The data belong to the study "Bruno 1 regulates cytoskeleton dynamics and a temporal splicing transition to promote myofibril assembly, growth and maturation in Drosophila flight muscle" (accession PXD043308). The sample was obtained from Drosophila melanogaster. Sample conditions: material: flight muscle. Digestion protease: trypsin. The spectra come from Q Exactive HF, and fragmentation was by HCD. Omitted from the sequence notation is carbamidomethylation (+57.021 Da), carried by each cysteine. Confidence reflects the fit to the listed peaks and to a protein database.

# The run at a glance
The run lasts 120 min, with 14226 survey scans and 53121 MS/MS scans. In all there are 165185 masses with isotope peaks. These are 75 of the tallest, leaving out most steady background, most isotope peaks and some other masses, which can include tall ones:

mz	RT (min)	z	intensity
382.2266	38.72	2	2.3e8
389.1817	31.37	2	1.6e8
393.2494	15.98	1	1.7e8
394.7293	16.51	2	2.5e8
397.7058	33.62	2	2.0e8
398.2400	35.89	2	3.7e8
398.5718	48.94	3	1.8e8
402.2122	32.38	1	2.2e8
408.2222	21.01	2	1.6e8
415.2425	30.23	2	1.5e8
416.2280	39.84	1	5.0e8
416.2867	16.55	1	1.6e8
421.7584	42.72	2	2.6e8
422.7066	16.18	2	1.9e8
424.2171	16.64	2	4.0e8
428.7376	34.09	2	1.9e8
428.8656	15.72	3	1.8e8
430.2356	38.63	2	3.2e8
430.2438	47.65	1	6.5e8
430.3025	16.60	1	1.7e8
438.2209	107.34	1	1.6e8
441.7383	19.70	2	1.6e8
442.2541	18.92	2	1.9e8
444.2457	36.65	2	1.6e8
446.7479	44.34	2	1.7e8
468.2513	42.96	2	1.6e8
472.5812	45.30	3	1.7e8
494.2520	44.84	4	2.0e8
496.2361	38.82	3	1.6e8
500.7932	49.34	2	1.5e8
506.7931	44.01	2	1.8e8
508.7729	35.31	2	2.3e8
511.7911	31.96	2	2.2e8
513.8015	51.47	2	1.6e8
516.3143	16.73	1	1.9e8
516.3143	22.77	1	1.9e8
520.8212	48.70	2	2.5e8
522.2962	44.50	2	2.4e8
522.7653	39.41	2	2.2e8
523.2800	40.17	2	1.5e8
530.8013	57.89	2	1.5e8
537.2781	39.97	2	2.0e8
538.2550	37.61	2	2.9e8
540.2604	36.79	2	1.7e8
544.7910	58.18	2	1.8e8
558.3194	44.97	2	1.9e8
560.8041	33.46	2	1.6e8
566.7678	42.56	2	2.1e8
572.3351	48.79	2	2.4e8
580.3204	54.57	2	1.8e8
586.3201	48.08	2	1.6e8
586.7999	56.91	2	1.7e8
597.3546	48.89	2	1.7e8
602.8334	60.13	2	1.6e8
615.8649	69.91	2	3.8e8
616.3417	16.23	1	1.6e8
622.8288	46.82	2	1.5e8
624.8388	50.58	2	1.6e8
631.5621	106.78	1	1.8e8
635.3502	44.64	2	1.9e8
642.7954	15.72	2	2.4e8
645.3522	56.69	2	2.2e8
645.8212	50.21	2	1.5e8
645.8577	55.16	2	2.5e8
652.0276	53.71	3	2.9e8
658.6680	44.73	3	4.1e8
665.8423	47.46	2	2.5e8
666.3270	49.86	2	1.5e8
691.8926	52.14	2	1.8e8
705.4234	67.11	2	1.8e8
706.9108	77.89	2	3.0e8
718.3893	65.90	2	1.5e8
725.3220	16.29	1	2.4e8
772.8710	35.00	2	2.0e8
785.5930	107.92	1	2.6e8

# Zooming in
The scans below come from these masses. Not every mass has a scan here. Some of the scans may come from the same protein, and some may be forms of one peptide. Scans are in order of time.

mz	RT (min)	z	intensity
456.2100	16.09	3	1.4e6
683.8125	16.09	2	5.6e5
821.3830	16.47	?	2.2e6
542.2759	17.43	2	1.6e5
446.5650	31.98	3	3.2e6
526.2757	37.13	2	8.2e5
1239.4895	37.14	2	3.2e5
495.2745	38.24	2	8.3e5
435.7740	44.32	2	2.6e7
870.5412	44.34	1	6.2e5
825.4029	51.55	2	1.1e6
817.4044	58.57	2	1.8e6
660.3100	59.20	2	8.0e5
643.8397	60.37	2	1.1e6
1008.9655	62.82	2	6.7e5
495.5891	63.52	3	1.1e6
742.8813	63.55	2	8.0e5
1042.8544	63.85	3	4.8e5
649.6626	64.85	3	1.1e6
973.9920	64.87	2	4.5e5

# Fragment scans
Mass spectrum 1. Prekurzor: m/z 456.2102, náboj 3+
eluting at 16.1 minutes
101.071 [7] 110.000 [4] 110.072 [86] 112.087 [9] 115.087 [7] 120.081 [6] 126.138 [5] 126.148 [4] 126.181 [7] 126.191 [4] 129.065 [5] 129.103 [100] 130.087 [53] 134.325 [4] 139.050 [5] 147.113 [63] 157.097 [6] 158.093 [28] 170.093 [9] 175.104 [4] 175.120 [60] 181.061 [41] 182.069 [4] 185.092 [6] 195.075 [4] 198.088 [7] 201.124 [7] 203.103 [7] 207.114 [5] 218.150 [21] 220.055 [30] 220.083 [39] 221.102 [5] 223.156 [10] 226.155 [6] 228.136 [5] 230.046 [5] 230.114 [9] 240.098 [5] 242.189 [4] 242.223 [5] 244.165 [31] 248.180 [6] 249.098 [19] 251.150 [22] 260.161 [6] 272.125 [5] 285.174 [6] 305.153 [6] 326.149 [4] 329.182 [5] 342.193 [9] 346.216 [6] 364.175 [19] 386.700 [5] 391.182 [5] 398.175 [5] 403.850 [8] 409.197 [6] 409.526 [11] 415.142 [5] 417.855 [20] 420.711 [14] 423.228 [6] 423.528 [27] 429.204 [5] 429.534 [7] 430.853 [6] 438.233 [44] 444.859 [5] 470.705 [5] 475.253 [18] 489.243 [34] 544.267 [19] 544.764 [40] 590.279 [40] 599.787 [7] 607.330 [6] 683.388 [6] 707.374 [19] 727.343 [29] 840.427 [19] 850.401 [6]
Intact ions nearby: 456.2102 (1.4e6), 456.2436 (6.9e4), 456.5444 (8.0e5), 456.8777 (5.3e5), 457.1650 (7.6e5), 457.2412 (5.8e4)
Peptide candidates:
#1 NM(+15.99)QHLHDEQAK	99%
Marked peaks:
101.071,Q immonium
110.072,H immonium
129.103,y1-H2O
130.087,y1-NH3
147.113,y1
198.088,b2-CH4SO
201.124,y2-NH3
218.150,y2
326.149,b3-CH4SO
329.182,y3-NH3
364.175,y6^2+
420.711,y7^2+
475.253,y4
489.243,y8^2+
544.267,y9-H2O^2+
544.764,y9-NH3^2+
590.279,y5
727.343,y6
840.427,y7

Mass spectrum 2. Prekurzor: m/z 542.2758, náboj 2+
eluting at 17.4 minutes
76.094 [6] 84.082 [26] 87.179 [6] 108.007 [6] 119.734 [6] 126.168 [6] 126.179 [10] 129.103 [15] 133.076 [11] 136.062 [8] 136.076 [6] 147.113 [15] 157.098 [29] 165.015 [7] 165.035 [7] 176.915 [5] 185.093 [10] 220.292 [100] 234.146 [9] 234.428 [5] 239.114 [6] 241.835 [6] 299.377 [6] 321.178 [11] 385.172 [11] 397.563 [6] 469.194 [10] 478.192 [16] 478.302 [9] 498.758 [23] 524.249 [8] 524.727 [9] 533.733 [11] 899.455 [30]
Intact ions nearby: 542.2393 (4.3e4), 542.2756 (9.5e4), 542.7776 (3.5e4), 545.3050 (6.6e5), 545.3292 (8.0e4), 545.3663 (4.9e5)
Peptide candidates:
#1 SPAEQHLSSK	99%
Marked peaks:
84.082,K-NH3 immonium
129.103,y1-H2O
147.113,y1
157.098,a2
185.093,b2
234.146,y2
321.178,y3
385.172,b4
498.758,y9^2+
899.455,y8

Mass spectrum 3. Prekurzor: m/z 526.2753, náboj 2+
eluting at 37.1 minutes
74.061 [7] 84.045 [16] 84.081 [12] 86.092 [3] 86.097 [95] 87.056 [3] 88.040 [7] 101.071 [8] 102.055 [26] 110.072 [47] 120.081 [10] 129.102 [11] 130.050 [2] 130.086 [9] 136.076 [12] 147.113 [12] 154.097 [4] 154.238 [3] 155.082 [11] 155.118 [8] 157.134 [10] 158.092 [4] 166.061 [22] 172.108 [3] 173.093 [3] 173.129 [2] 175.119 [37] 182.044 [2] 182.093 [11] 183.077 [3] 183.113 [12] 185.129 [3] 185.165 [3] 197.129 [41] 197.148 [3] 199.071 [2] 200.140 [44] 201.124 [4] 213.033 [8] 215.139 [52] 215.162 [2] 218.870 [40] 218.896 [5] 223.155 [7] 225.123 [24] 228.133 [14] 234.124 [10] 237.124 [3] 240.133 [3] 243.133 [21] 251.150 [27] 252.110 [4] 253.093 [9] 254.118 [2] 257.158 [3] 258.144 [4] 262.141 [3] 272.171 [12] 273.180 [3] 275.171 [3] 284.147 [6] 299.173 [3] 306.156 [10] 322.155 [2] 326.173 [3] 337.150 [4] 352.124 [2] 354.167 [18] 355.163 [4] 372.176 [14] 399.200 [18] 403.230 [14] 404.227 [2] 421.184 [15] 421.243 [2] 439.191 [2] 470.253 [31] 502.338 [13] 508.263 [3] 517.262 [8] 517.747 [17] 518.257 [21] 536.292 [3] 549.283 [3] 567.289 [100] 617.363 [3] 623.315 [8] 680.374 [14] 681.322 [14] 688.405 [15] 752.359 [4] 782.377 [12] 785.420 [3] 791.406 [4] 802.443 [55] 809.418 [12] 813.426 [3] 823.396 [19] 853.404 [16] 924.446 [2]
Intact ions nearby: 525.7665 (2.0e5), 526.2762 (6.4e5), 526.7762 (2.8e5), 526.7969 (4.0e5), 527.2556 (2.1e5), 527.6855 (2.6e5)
Peptide candidates:
#1 ELEIPAHDK	99%
Marked peaks:
84.045,E-H2O immonium
84.081,K-NH3 immonium
86.097,L/I immonium
88.040,D immonium
102.055,a1
110.072,H immonium
129.102,y1-H2O
130.086,y1-NH3
147.113,y1
215.139,a2
225.123,b2-H2O
243.133,b2
262.141,y2
284.147,y5^2+
306.156,int. PAH
354.167,b3-H2O
372.176,b3
399.200,y3
421.184,int. PAHD
517.262,prec-H2O^2+
549.283,y5-H2O
567.289,y5
680.374,y6
791.406,y7-H2O
809.418,y7

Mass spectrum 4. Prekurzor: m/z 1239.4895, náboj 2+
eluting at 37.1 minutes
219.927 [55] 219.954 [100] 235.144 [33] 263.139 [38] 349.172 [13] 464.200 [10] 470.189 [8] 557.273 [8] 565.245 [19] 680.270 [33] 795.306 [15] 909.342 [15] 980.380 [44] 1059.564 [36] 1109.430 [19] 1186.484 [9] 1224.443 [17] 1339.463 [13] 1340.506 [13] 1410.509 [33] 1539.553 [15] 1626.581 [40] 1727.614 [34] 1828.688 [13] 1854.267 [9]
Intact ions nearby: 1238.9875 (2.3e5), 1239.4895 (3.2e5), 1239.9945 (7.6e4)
Peptide candidates:
#1 YVASNNTTSEADDEANDDTDSDK via the M+1 peak	95%
Marked peaks:
235.144,a2
263.139,b2
349.172,y3
464.200,y4
565.245,y5
680.270,y6
795.306,y7
909.342,y8
980.380,y9
1109.430,y10
1224.443,y11
1339.463,y12
1410.509,y13
1539.553,y14
1626.581,y15
1727.614,y16
1828.688,y17

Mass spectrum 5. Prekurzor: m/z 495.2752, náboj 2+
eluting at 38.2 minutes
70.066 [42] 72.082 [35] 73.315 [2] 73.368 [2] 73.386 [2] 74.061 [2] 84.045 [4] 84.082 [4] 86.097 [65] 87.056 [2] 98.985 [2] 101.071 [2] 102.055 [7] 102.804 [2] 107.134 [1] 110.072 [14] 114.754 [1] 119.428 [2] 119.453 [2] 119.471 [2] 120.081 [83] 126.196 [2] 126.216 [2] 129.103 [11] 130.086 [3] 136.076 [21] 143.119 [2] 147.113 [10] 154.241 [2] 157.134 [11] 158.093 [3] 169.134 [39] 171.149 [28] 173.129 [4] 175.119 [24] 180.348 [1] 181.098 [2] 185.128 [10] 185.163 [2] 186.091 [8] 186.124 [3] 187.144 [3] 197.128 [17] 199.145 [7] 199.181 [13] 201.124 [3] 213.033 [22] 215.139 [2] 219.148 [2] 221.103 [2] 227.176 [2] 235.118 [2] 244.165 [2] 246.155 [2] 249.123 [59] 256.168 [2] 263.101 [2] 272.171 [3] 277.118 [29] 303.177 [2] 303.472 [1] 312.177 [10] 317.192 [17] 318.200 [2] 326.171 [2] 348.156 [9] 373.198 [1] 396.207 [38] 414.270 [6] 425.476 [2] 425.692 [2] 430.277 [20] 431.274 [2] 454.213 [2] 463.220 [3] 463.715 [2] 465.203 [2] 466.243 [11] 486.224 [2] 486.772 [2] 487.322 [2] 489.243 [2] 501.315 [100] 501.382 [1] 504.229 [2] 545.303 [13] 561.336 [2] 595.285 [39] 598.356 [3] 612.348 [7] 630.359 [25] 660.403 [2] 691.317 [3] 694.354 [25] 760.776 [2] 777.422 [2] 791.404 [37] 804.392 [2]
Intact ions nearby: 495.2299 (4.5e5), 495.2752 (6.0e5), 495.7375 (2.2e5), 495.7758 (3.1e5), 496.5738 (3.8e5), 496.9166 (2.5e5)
Peptide candidates:
#1 VVPVEYQR	99%
Marked peaks:
70.066,P immonium
72.082,V immonium
84.045,E-H2O immonium
101.071,Q immonium
102.055,E immonium
136.076,Y immonium
158.093,y1-NH3
171.149,a2
175.119,y1
199.145,b2
303.177,y2
326.171,int. PVE
396.207,y6^2+
466.243,y3
595.285,y4
694.354,y5
791.404,y6

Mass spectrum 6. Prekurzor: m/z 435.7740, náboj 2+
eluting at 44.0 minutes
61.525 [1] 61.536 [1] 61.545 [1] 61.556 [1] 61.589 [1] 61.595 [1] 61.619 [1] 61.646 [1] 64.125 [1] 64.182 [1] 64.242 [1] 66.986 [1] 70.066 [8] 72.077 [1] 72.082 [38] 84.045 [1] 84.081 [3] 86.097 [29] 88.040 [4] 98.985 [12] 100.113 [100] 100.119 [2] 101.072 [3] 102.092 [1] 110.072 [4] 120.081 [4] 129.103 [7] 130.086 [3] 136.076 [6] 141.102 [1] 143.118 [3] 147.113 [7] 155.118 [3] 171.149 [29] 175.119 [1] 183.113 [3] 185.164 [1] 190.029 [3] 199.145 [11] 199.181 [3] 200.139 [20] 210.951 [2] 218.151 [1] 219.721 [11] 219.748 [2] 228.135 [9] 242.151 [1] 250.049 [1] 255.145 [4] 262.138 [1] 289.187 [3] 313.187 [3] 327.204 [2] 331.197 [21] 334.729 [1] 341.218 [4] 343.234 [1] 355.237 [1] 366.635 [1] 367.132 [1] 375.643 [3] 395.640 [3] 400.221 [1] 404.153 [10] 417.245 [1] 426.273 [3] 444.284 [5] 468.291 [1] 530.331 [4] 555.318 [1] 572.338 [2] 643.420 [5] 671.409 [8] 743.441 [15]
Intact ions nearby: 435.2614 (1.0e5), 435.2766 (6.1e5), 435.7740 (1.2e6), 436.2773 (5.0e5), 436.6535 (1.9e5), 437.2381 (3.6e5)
Peptide candidates:
#1 NILLQAAK	99%
Marked peaks:
84.045,Q-NH3 immonium
84.081,K-NH3 immonium
86.097,L/I immonium
101.072,Q immonium
129.103,y1-H2O
130.086,y1-NH3
147.113,y1
200.139,a2
218.151,y2
228.135,b2
289.187,y3
341.218,b3
400.221,y4-NH3
417.245,y4
530.331,y5
643.420,y6

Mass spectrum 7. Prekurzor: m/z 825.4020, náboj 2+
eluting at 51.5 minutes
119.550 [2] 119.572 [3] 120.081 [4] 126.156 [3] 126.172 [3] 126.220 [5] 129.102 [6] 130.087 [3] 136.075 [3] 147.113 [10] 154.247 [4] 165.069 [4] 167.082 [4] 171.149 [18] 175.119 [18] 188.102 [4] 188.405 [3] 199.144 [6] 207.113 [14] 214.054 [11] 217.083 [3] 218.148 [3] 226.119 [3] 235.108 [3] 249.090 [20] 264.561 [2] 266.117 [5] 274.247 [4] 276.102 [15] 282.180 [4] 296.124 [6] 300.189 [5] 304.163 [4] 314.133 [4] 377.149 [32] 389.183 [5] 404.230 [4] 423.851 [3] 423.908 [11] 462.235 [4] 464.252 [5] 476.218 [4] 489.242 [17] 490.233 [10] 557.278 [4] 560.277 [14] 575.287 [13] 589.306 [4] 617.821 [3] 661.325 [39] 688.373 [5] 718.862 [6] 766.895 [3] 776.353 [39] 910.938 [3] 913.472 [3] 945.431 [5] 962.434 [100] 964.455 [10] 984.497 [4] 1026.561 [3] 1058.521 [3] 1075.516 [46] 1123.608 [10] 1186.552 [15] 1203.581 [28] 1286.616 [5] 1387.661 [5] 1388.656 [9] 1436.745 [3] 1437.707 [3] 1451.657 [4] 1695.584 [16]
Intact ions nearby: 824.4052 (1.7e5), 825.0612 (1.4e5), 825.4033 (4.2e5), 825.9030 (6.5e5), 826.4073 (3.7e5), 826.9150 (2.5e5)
Peptide candidates:
#1 VVTM(+15.99)QIWDTAGQER	99%
Marked peaks:
171.149,a2
175.119,y1
199.144,b2
217.083,int. DT
249.090,int. TM(+15.99)
276.102,int. M(+15.99)Q
282.180,b3-H2O
300.189,b3
304.163,y2
377.149,int. TM(+15.99)Q
389.183,int. M(+15.99)QI
476.218,int. VTM(+15.99)Q
489.242,y4
490.233,int. TM(+15.99)QI
557.278,b5-H2O
560.277,y5
575.287,b5
661.325,y6
688.373,b6
776.353,y7
962.434,y8
1075.516,y9
1186.552,y10-NH3
1203.581,y10
1286.616,y11-CH4SO
1387.661,y12-CH4SO
1451.657,y12

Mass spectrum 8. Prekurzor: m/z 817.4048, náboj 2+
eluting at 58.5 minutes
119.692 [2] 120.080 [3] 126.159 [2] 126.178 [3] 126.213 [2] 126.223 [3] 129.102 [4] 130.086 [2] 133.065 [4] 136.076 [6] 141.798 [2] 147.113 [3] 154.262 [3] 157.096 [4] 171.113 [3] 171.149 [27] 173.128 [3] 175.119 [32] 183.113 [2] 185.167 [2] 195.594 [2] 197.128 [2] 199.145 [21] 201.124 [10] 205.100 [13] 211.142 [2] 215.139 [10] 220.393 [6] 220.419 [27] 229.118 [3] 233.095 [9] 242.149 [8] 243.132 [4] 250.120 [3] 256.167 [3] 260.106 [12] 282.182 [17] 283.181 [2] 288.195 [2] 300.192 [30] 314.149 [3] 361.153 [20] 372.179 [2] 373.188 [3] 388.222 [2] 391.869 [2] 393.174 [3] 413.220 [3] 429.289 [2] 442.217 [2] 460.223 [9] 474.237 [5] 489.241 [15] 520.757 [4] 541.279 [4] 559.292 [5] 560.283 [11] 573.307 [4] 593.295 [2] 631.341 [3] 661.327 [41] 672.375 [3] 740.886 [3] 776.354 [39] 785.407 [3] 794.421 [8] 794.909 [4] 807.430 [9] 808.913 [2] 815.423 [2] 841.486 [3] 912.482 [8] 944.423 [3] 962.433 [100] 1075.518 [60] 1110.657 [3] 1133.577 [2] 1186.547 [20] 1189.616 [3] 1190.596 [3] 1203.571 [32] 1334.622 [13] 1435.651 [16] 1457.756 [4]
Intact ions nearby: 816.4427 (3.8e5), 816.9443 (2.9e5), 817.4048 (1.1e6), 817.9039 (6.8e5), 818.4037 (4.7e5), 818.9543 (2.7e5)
Relative to scan 7, this peptide measures about 15.99 Da lighter. Recurring here: that scan's y1, y4, y5, y6, y7, y8, y9 and y10. Shifted by that mass: that scan's b5 to 559.292, b6 to 672.375.
Peptide candidates:
#1 VVTMQIWDTAGQER	99%
Marked peaks:
171.149,a2
173.128,int. VT-CO
175.119,y1
183.113,int. VT-H2O
199.145,b2
201.124,int. VT
205.100,int. TM-CO
233.095,int. TM
242.149,int. QI
260.106,int. MQ
282.182,b3-H2O
300.192,b3
361.153,int. TMQ
373.188,int. MQI
413.220,b4-H2O
460.223,int. VTMQ
474.237,int. TMQI
489.241,y4
541.279,b5-H2O
559.292,b5
560.283,y5
661.327,y6
672.375,b6
776.354,y7
944.423,y8-H2O
962.433,y8
1075.518,y9
1186.547,y10-NH3
1203.571,y10
1334.622,y11

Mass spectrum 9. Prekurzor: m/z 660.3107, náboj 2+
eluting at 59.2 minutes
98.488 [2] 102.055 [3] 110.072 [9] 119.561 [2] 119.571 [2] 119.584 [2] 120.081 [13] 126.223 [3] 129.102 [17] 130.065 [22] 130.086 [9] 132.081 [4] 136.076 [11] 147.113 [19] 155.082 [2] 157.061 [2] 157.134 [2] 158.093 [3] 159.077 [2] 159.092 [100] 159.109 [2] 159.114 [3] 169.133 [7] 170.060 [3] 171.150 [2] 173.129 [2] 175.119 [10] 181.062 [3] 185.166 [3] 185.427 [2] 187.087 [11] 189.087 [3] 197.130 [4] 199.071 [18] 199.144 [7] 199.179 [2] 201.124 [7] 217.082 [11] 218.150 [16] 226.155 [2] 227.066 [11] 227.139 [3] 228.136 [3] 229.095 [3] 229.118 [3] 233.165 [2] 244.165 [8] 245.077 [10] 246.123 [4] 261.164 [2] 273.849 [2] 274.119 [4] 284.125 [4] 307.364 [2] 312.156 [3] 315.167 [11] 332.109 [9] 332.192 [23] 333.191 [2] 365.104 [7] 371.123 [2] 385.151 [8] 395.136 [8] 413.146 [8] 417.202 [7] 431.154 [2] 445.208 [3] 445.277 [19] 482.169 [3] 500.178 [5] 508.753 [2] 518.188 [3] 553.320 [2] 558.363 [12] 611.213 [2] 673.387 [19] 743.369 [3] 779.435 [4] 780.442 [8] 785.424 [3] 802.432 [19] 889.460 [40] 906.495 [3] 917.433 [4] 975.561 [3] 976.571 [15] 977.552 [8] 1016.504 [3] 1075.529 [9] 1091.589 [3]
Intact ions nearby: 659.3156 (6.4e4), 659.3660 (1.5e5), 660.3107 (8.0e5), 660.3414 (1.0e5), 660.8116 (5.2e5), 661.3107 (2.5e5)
Peptide candidates:
#1 EDWSEDILNAK	99%
Marked peaks:
102.055,a1
129.102,y1-H2O
130.086,y1-NH3
147.113,y1
159.092,W immonium
201.124,y2-NH3
217.082,a2
218.150,y2
227.066,b2-H2O
228.136,int. LN
229.118,int. DI
245.077,b2
246.123,int. WS-CO
274.119,int. WS
315.167,y3-NH3
332.109,int. SED
332.192,y3
413.146,b3-H2O
431.154,b3
445.277,y4
500.178,b4-H2O
518.188,b4
558.363,y5
673.387,y6
802.432,y7
889.460,y8
1075.529,y9

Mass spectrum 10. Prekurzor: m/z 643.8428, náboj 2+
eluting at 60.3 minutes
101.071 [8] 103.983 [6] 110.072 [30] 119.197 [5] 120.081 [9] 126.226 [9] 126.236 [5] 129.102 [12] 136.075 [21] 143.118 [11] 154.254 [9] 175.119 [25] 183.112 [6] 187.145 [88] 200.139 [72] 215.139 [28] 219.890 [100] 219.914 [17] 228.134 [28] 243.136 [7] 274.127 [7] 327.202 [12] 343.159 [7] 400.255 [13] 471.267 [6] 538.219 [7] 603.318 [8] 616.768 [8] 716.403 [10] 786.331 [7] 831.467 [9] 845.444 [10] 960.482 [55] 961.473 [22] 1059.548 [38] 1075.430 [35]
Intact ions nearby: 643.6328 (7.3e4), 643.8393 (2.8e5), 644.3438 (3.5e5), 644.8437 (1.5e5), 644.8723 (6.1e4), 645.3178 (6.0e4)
Peptide candidates:
#1 NLVDELNSINR	90%
Marked peaks:
175.119,y1
200.139,a2
228.134,b2
327.202,b3
471.267,y4-H2O
603.318,y5
716.403,y6
845.444,y7
1059.548,y9

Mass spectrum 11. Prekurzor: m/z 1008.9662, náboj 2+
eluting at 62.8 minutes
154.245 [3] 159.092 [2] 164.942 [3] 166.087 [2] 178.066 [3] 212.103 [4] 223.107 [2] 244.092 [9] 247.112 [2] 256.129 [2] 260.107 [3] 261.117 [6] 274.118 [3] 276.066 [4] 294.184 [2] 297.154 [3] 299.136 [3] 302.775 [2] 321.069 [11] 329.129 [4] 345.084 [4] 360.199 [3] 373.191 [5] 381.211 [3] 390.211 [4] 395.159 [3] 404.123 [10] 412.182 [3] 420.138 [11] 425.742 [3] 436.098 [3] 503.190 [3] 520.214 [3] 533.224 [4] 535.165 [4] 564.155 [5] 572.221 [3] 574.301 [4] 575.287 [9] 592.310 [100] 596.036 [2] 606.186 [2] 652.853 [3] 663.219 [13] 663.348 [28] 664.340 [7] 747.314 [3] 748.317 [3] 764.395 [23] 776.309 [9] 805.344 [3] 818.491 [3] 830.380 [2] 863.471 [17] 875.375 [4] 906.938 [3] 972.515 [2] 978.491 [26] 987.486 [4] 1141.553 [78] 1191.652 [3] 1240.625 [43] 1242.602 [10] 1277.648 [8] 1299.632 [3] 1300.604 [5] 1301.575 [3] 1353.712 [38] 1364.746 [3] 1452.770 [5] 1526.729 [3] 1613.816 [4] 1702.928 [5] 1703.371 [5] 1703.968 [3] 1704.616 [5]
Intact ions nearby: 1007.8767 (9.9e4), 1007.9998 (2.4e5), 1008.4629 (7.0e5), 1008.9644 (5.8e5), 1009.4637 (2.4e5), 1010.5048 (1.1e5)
Peptide candidates:
#1 GADCCVLVYDVTAPNSFK via the M+1 peak	99%
Marked peaks:
212.103,int. PN
244.092,b3
260.107,int. CV
276.066,int. DC
294.184,y2
299.136,int. PNS
321.069,int. CC
373.191,int. CVL
381.211,y3
404.123,b4
420.138,int. CCV
436.098,int. DCC
533.224,int. CCVL
535.165,int. DCCV
564.155,b5
574.301,y5-H2O
575.287,y5-NH3
592.310,y5
663.219,b6
663.348,y6
748.317,a7
764.395,y7
776.309,b7
863.471,y8
875.375,b8
978.491,y9
1141.553,y10
1240.625,y11
1353.712,y12
1452.770,y13

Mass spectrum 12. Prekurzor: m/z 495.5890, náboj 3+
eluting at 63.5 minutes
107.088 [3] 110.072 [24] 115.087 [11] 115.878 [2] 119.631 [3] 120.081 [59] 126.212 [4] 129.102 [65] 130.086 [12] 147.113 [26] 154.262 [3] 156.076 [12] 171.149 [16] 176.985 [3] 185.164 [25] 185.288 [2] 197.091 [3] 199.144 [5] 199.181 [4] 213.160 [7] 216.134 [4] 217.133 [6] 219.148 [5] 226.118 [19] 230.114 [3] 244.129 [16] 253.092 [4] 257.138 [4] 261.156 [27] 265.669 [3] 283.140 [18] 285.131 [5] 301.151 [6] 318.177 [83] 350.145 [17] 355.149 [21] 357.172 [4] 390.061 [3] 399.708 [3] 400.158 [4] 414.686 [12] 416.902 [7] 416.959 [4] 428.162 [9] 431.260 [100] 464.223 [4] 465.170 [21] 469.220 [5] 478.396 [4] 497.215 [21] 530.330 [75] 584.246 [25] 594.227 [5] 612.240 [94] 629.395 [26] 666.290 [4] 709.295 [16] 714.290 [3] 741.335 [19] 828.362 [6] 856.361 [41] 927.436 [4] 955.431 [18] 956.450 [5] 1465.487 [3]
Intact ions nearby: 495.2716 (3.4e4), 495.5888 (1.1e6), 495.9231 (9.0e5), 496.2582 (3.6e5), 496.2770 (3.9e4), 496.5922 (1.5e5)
Peptide candidates:
#1 DPDHFPFVVLGNK	98%
Marked peaks:
110.072,H immonium
120.081,F immonium
129.102,y1-H2O
130.086,y1-NH3
147.113,y1
171.149,int. VV-CO
185.164,int. VL-CO
199.144,int. VV
213.160,int. VL
216.134,y4^2+
244.129,y2-NH3
253.092,int. DH
261.156,y2
265.669,y5^2+
301.151,y3-NH3
318.177,y3
350.145,int. PDH
355.149,b6^2+
431.260,y4
465.170,b4
497.215,int. PDHF
530.330,y5
584.246,a5
594.227,b5-H2O
612.240,b5
629.395,y6
709.295,b6
741.335,int. PDHFPF
828.362,a7
856.361,b7
927.436,a8
955.431,b8

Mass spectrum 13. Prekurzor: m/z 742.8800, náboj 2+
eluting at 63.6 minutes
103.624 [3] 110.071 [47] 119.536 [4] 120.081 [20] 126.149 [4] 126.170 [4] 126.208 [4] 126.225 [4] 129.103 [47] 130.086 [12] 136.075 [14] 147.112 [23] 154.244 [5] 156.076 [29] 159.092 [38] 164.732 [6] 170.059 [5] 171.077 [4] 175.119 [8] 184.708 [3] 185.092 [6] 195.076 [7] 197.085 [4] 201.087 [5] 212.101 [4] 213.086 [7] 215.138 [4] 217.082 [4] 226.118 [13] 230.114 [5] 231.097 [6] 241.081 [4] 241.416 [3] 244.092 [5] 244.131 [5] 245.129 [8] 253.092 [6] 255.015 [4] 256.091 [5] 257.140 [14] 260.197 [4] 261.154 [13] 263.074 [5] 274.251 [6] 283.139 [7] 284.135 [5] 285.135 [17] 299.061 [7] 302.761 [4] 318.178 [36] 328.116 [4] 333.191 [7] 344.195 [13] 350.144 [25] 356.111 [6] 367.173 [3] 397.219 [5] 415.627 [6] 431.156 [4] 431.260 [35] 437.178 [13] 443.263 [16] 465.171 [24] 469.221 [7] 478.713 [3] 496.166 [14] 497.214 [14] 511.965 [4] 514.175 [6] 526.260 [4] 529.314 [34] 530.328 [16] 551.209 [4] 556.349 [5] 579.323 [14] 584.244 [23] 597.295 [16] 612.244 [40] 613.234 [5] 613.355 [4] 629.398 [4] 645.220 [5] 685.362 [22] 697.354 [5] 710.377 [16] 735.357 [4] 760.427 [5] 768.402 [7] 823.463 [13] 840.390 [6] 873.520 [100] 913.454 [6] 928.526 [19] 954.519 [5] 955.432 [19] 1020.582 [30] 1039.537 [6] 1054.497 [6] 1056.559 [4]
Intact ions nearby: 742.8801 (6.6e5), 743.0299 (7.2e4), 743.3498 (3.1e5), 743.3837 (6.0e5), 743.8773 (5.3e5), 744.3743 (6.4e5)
The same neutral mass as scan 12, at another charge and at about the same time. Shared peaks include that scan's b5, b8, y1, y2, y3, y4, y5 and y6.
Peptide candidates:
#1 DPDHFPFVVLGNK	99%
Marked peaks:
110.071,H immonium
120.081,F immonium
129.103,y1-H2O
130.086,y1-NH3
147.112,y1
185.092,a2
195.076,b2-H2O
213.086,b2
244.131,y2-NH3
245.129,int. FP
253.092,int. DH
257.140,int. HF-CO
261.154,y2
285.135,int. HF
318.178,y3
328.116,b3
344.195,int. PFV
350.144,int. PDH
431.260,y4
437.178,a4
443.263,int. PFVV
465.171,b4
469.221,b8-H2O^2+
497.214,int. PDHF
530.328,y5
556.349,int. PFVVL
579.323,y10^2+
584.244,a5
612.244,b5
629.398,y6
685.362,y12^2+
873.520,y8
955.432,b8
1020.582,y9
1054.497,b9

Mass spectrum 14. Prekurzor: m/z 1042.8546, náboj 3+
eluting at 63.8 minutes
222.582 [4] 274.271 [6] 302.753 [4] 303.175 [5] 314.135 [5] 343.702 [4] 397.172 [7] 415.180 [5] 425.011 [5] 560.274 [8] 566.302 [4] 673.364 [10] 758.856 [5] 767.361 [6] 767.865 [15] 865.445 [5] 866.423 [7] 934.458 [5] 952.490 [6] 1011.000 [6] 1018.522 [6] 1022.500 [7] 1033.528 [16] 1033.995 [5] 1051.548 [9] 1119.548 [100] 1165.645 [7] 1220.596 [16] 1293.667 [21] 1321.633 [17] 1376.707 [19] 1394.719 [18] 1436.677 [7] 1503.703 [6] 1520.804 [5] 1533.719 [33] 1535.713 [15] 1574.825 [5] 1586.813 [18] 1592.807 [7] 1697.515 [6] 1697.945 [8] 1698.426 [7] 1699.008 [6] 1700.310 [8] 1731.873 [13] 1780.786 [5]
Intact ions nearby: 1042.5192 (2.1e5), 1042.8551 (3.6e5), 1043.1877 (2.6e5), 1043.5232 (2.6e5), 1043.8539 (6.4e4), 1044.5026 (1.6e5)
Peptide candidates:
#1 AQSIQSLHSVLETPTPDTTPSFDELQQR via the M+1 peak	90%
Marked peaks:
303.175,y2
314.135,int. TPD
415.180,int. TPDT
560.274,y9^2+
673.364,y5
758.856,y13-NH3^2+
767.361,y13^2+
767.865,y13^2+ iso1
865.445,b8
866.423,y15^2+
934.458,b9-H2O
952.490,b9
1022.500,y8
1033.528,b10-H2O
1051.548,b10
1119.548,y9
1220.596,y10
1293.667,b12
1321.633,y11
1376.707,b13-H2O
1394.719,b13
1436.677,y12
1533.719,y13
1574.825,b15-H2O
1592.807,b15

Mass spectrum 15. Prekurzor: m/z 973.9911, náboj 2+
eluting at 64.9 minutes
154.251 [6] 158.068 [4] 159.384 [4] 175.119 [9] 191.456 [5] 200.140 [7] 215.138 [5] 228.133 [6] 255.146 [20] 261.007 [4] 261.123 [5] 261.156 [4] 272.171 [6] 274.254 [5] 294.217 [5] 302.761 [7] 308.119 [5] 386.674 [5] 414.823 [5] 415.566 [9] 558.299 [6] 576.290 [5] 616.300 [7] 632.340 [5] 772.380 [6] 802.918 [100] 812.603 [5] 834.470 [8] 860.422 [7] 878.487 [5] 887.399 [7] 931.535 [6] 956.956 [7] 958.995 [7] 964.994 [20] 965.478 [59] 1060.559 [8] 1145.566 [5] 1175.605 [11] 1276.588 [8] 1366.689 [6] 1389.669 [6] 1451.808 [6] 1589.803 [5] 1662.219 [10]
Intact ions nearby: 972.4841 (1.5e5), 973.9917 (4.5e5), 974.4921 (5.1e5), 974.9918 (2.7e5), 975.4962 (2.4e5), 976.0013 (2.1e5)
Peptide candidates:
#1 NLDSWRDEFLIQASPR	99%
Marked peaks:
175.119,y1
200.140,a2
228.133,b2
255.146,y2-NH3
272.171,y2
558.299,y5
772.380,b6
802.918,y13^2+
860.422,y14^2+
887.399,b7
931.535,y8
964.994,prec-H2O^2+
965.478,prec-NH3^2+
1060.559,y9
1175.605,y10
1276.588,b10
1389.669,b11

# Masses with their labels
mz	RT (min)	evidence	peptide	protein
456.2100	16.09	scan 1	NM(+15.99)QHLHDEQAK	cmb
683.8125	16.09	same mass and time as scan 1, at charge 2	NM(+15.99)QHLHDEQAK	cmb
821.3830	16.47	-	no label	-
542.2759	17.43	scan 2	SPAEQHLSSK	cmb
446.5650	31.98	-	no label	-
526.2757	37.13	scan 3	ELEIPAHDK	Mtap
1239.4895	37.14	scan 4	YVASNNTTSEADDEANDDTDSDK via the M+1 peak	cmb
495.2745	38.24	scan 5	VVPVEYQR	cmb
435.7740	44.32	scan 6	NILLQAAK	Mtap
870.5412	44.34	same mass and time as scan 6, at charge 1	NILLQAAK	Mtap
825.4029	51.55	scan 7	VVTM(+15.99)QIWDTAGQER	Rab7
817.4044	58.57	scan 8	VVTMQIWDTAGQER	Rab7
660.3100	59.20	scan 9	EDWSEDILNAK	Mtap
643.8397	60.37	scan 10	NLVDELNSINR	cmb
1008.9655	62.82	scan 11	GADCCVLVYDVTAPNSFK via the M+1 peak	Rab7
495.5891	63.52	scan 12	DPDHFPFVVLGNK	Rab7
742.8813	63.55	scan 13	DPDHFPFVVLGNK	Rab7
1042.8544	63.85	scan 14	AQSIQSLHSVLETPTPDTTPSFDELQQR via the M+1 peak	cmb
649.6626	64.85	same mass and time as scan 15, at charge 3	NLDSWRDEFLIQASPR	Rab7
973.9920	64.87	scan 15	NLDSWRDEFLIQASPR	Rab7

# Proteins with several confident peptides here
- Scans 1, 2, 4, 5, 10 and 14: 6 peptides of Combover, isoform A (cmb, Q9VU76). These scans cover residues 105-114, 312-339, 346-356, 457-467, 501-508 and 704-726 of its 1657 residues.
- Scans 3, 6 and 9: 3 peptides of S-methyl-5'-thioadenosine phosphorylase (Mtap, Q9V813). These scans cover residues 156-172 and 267-277 of its 289 residues.
- Scans 7, 8, 11, 12, 13 and 15: 4 peptides of Ras-related protein Rab7 (Rab7, O76742). These scans cover residues 56-69 and 80-126 of its 207 residues.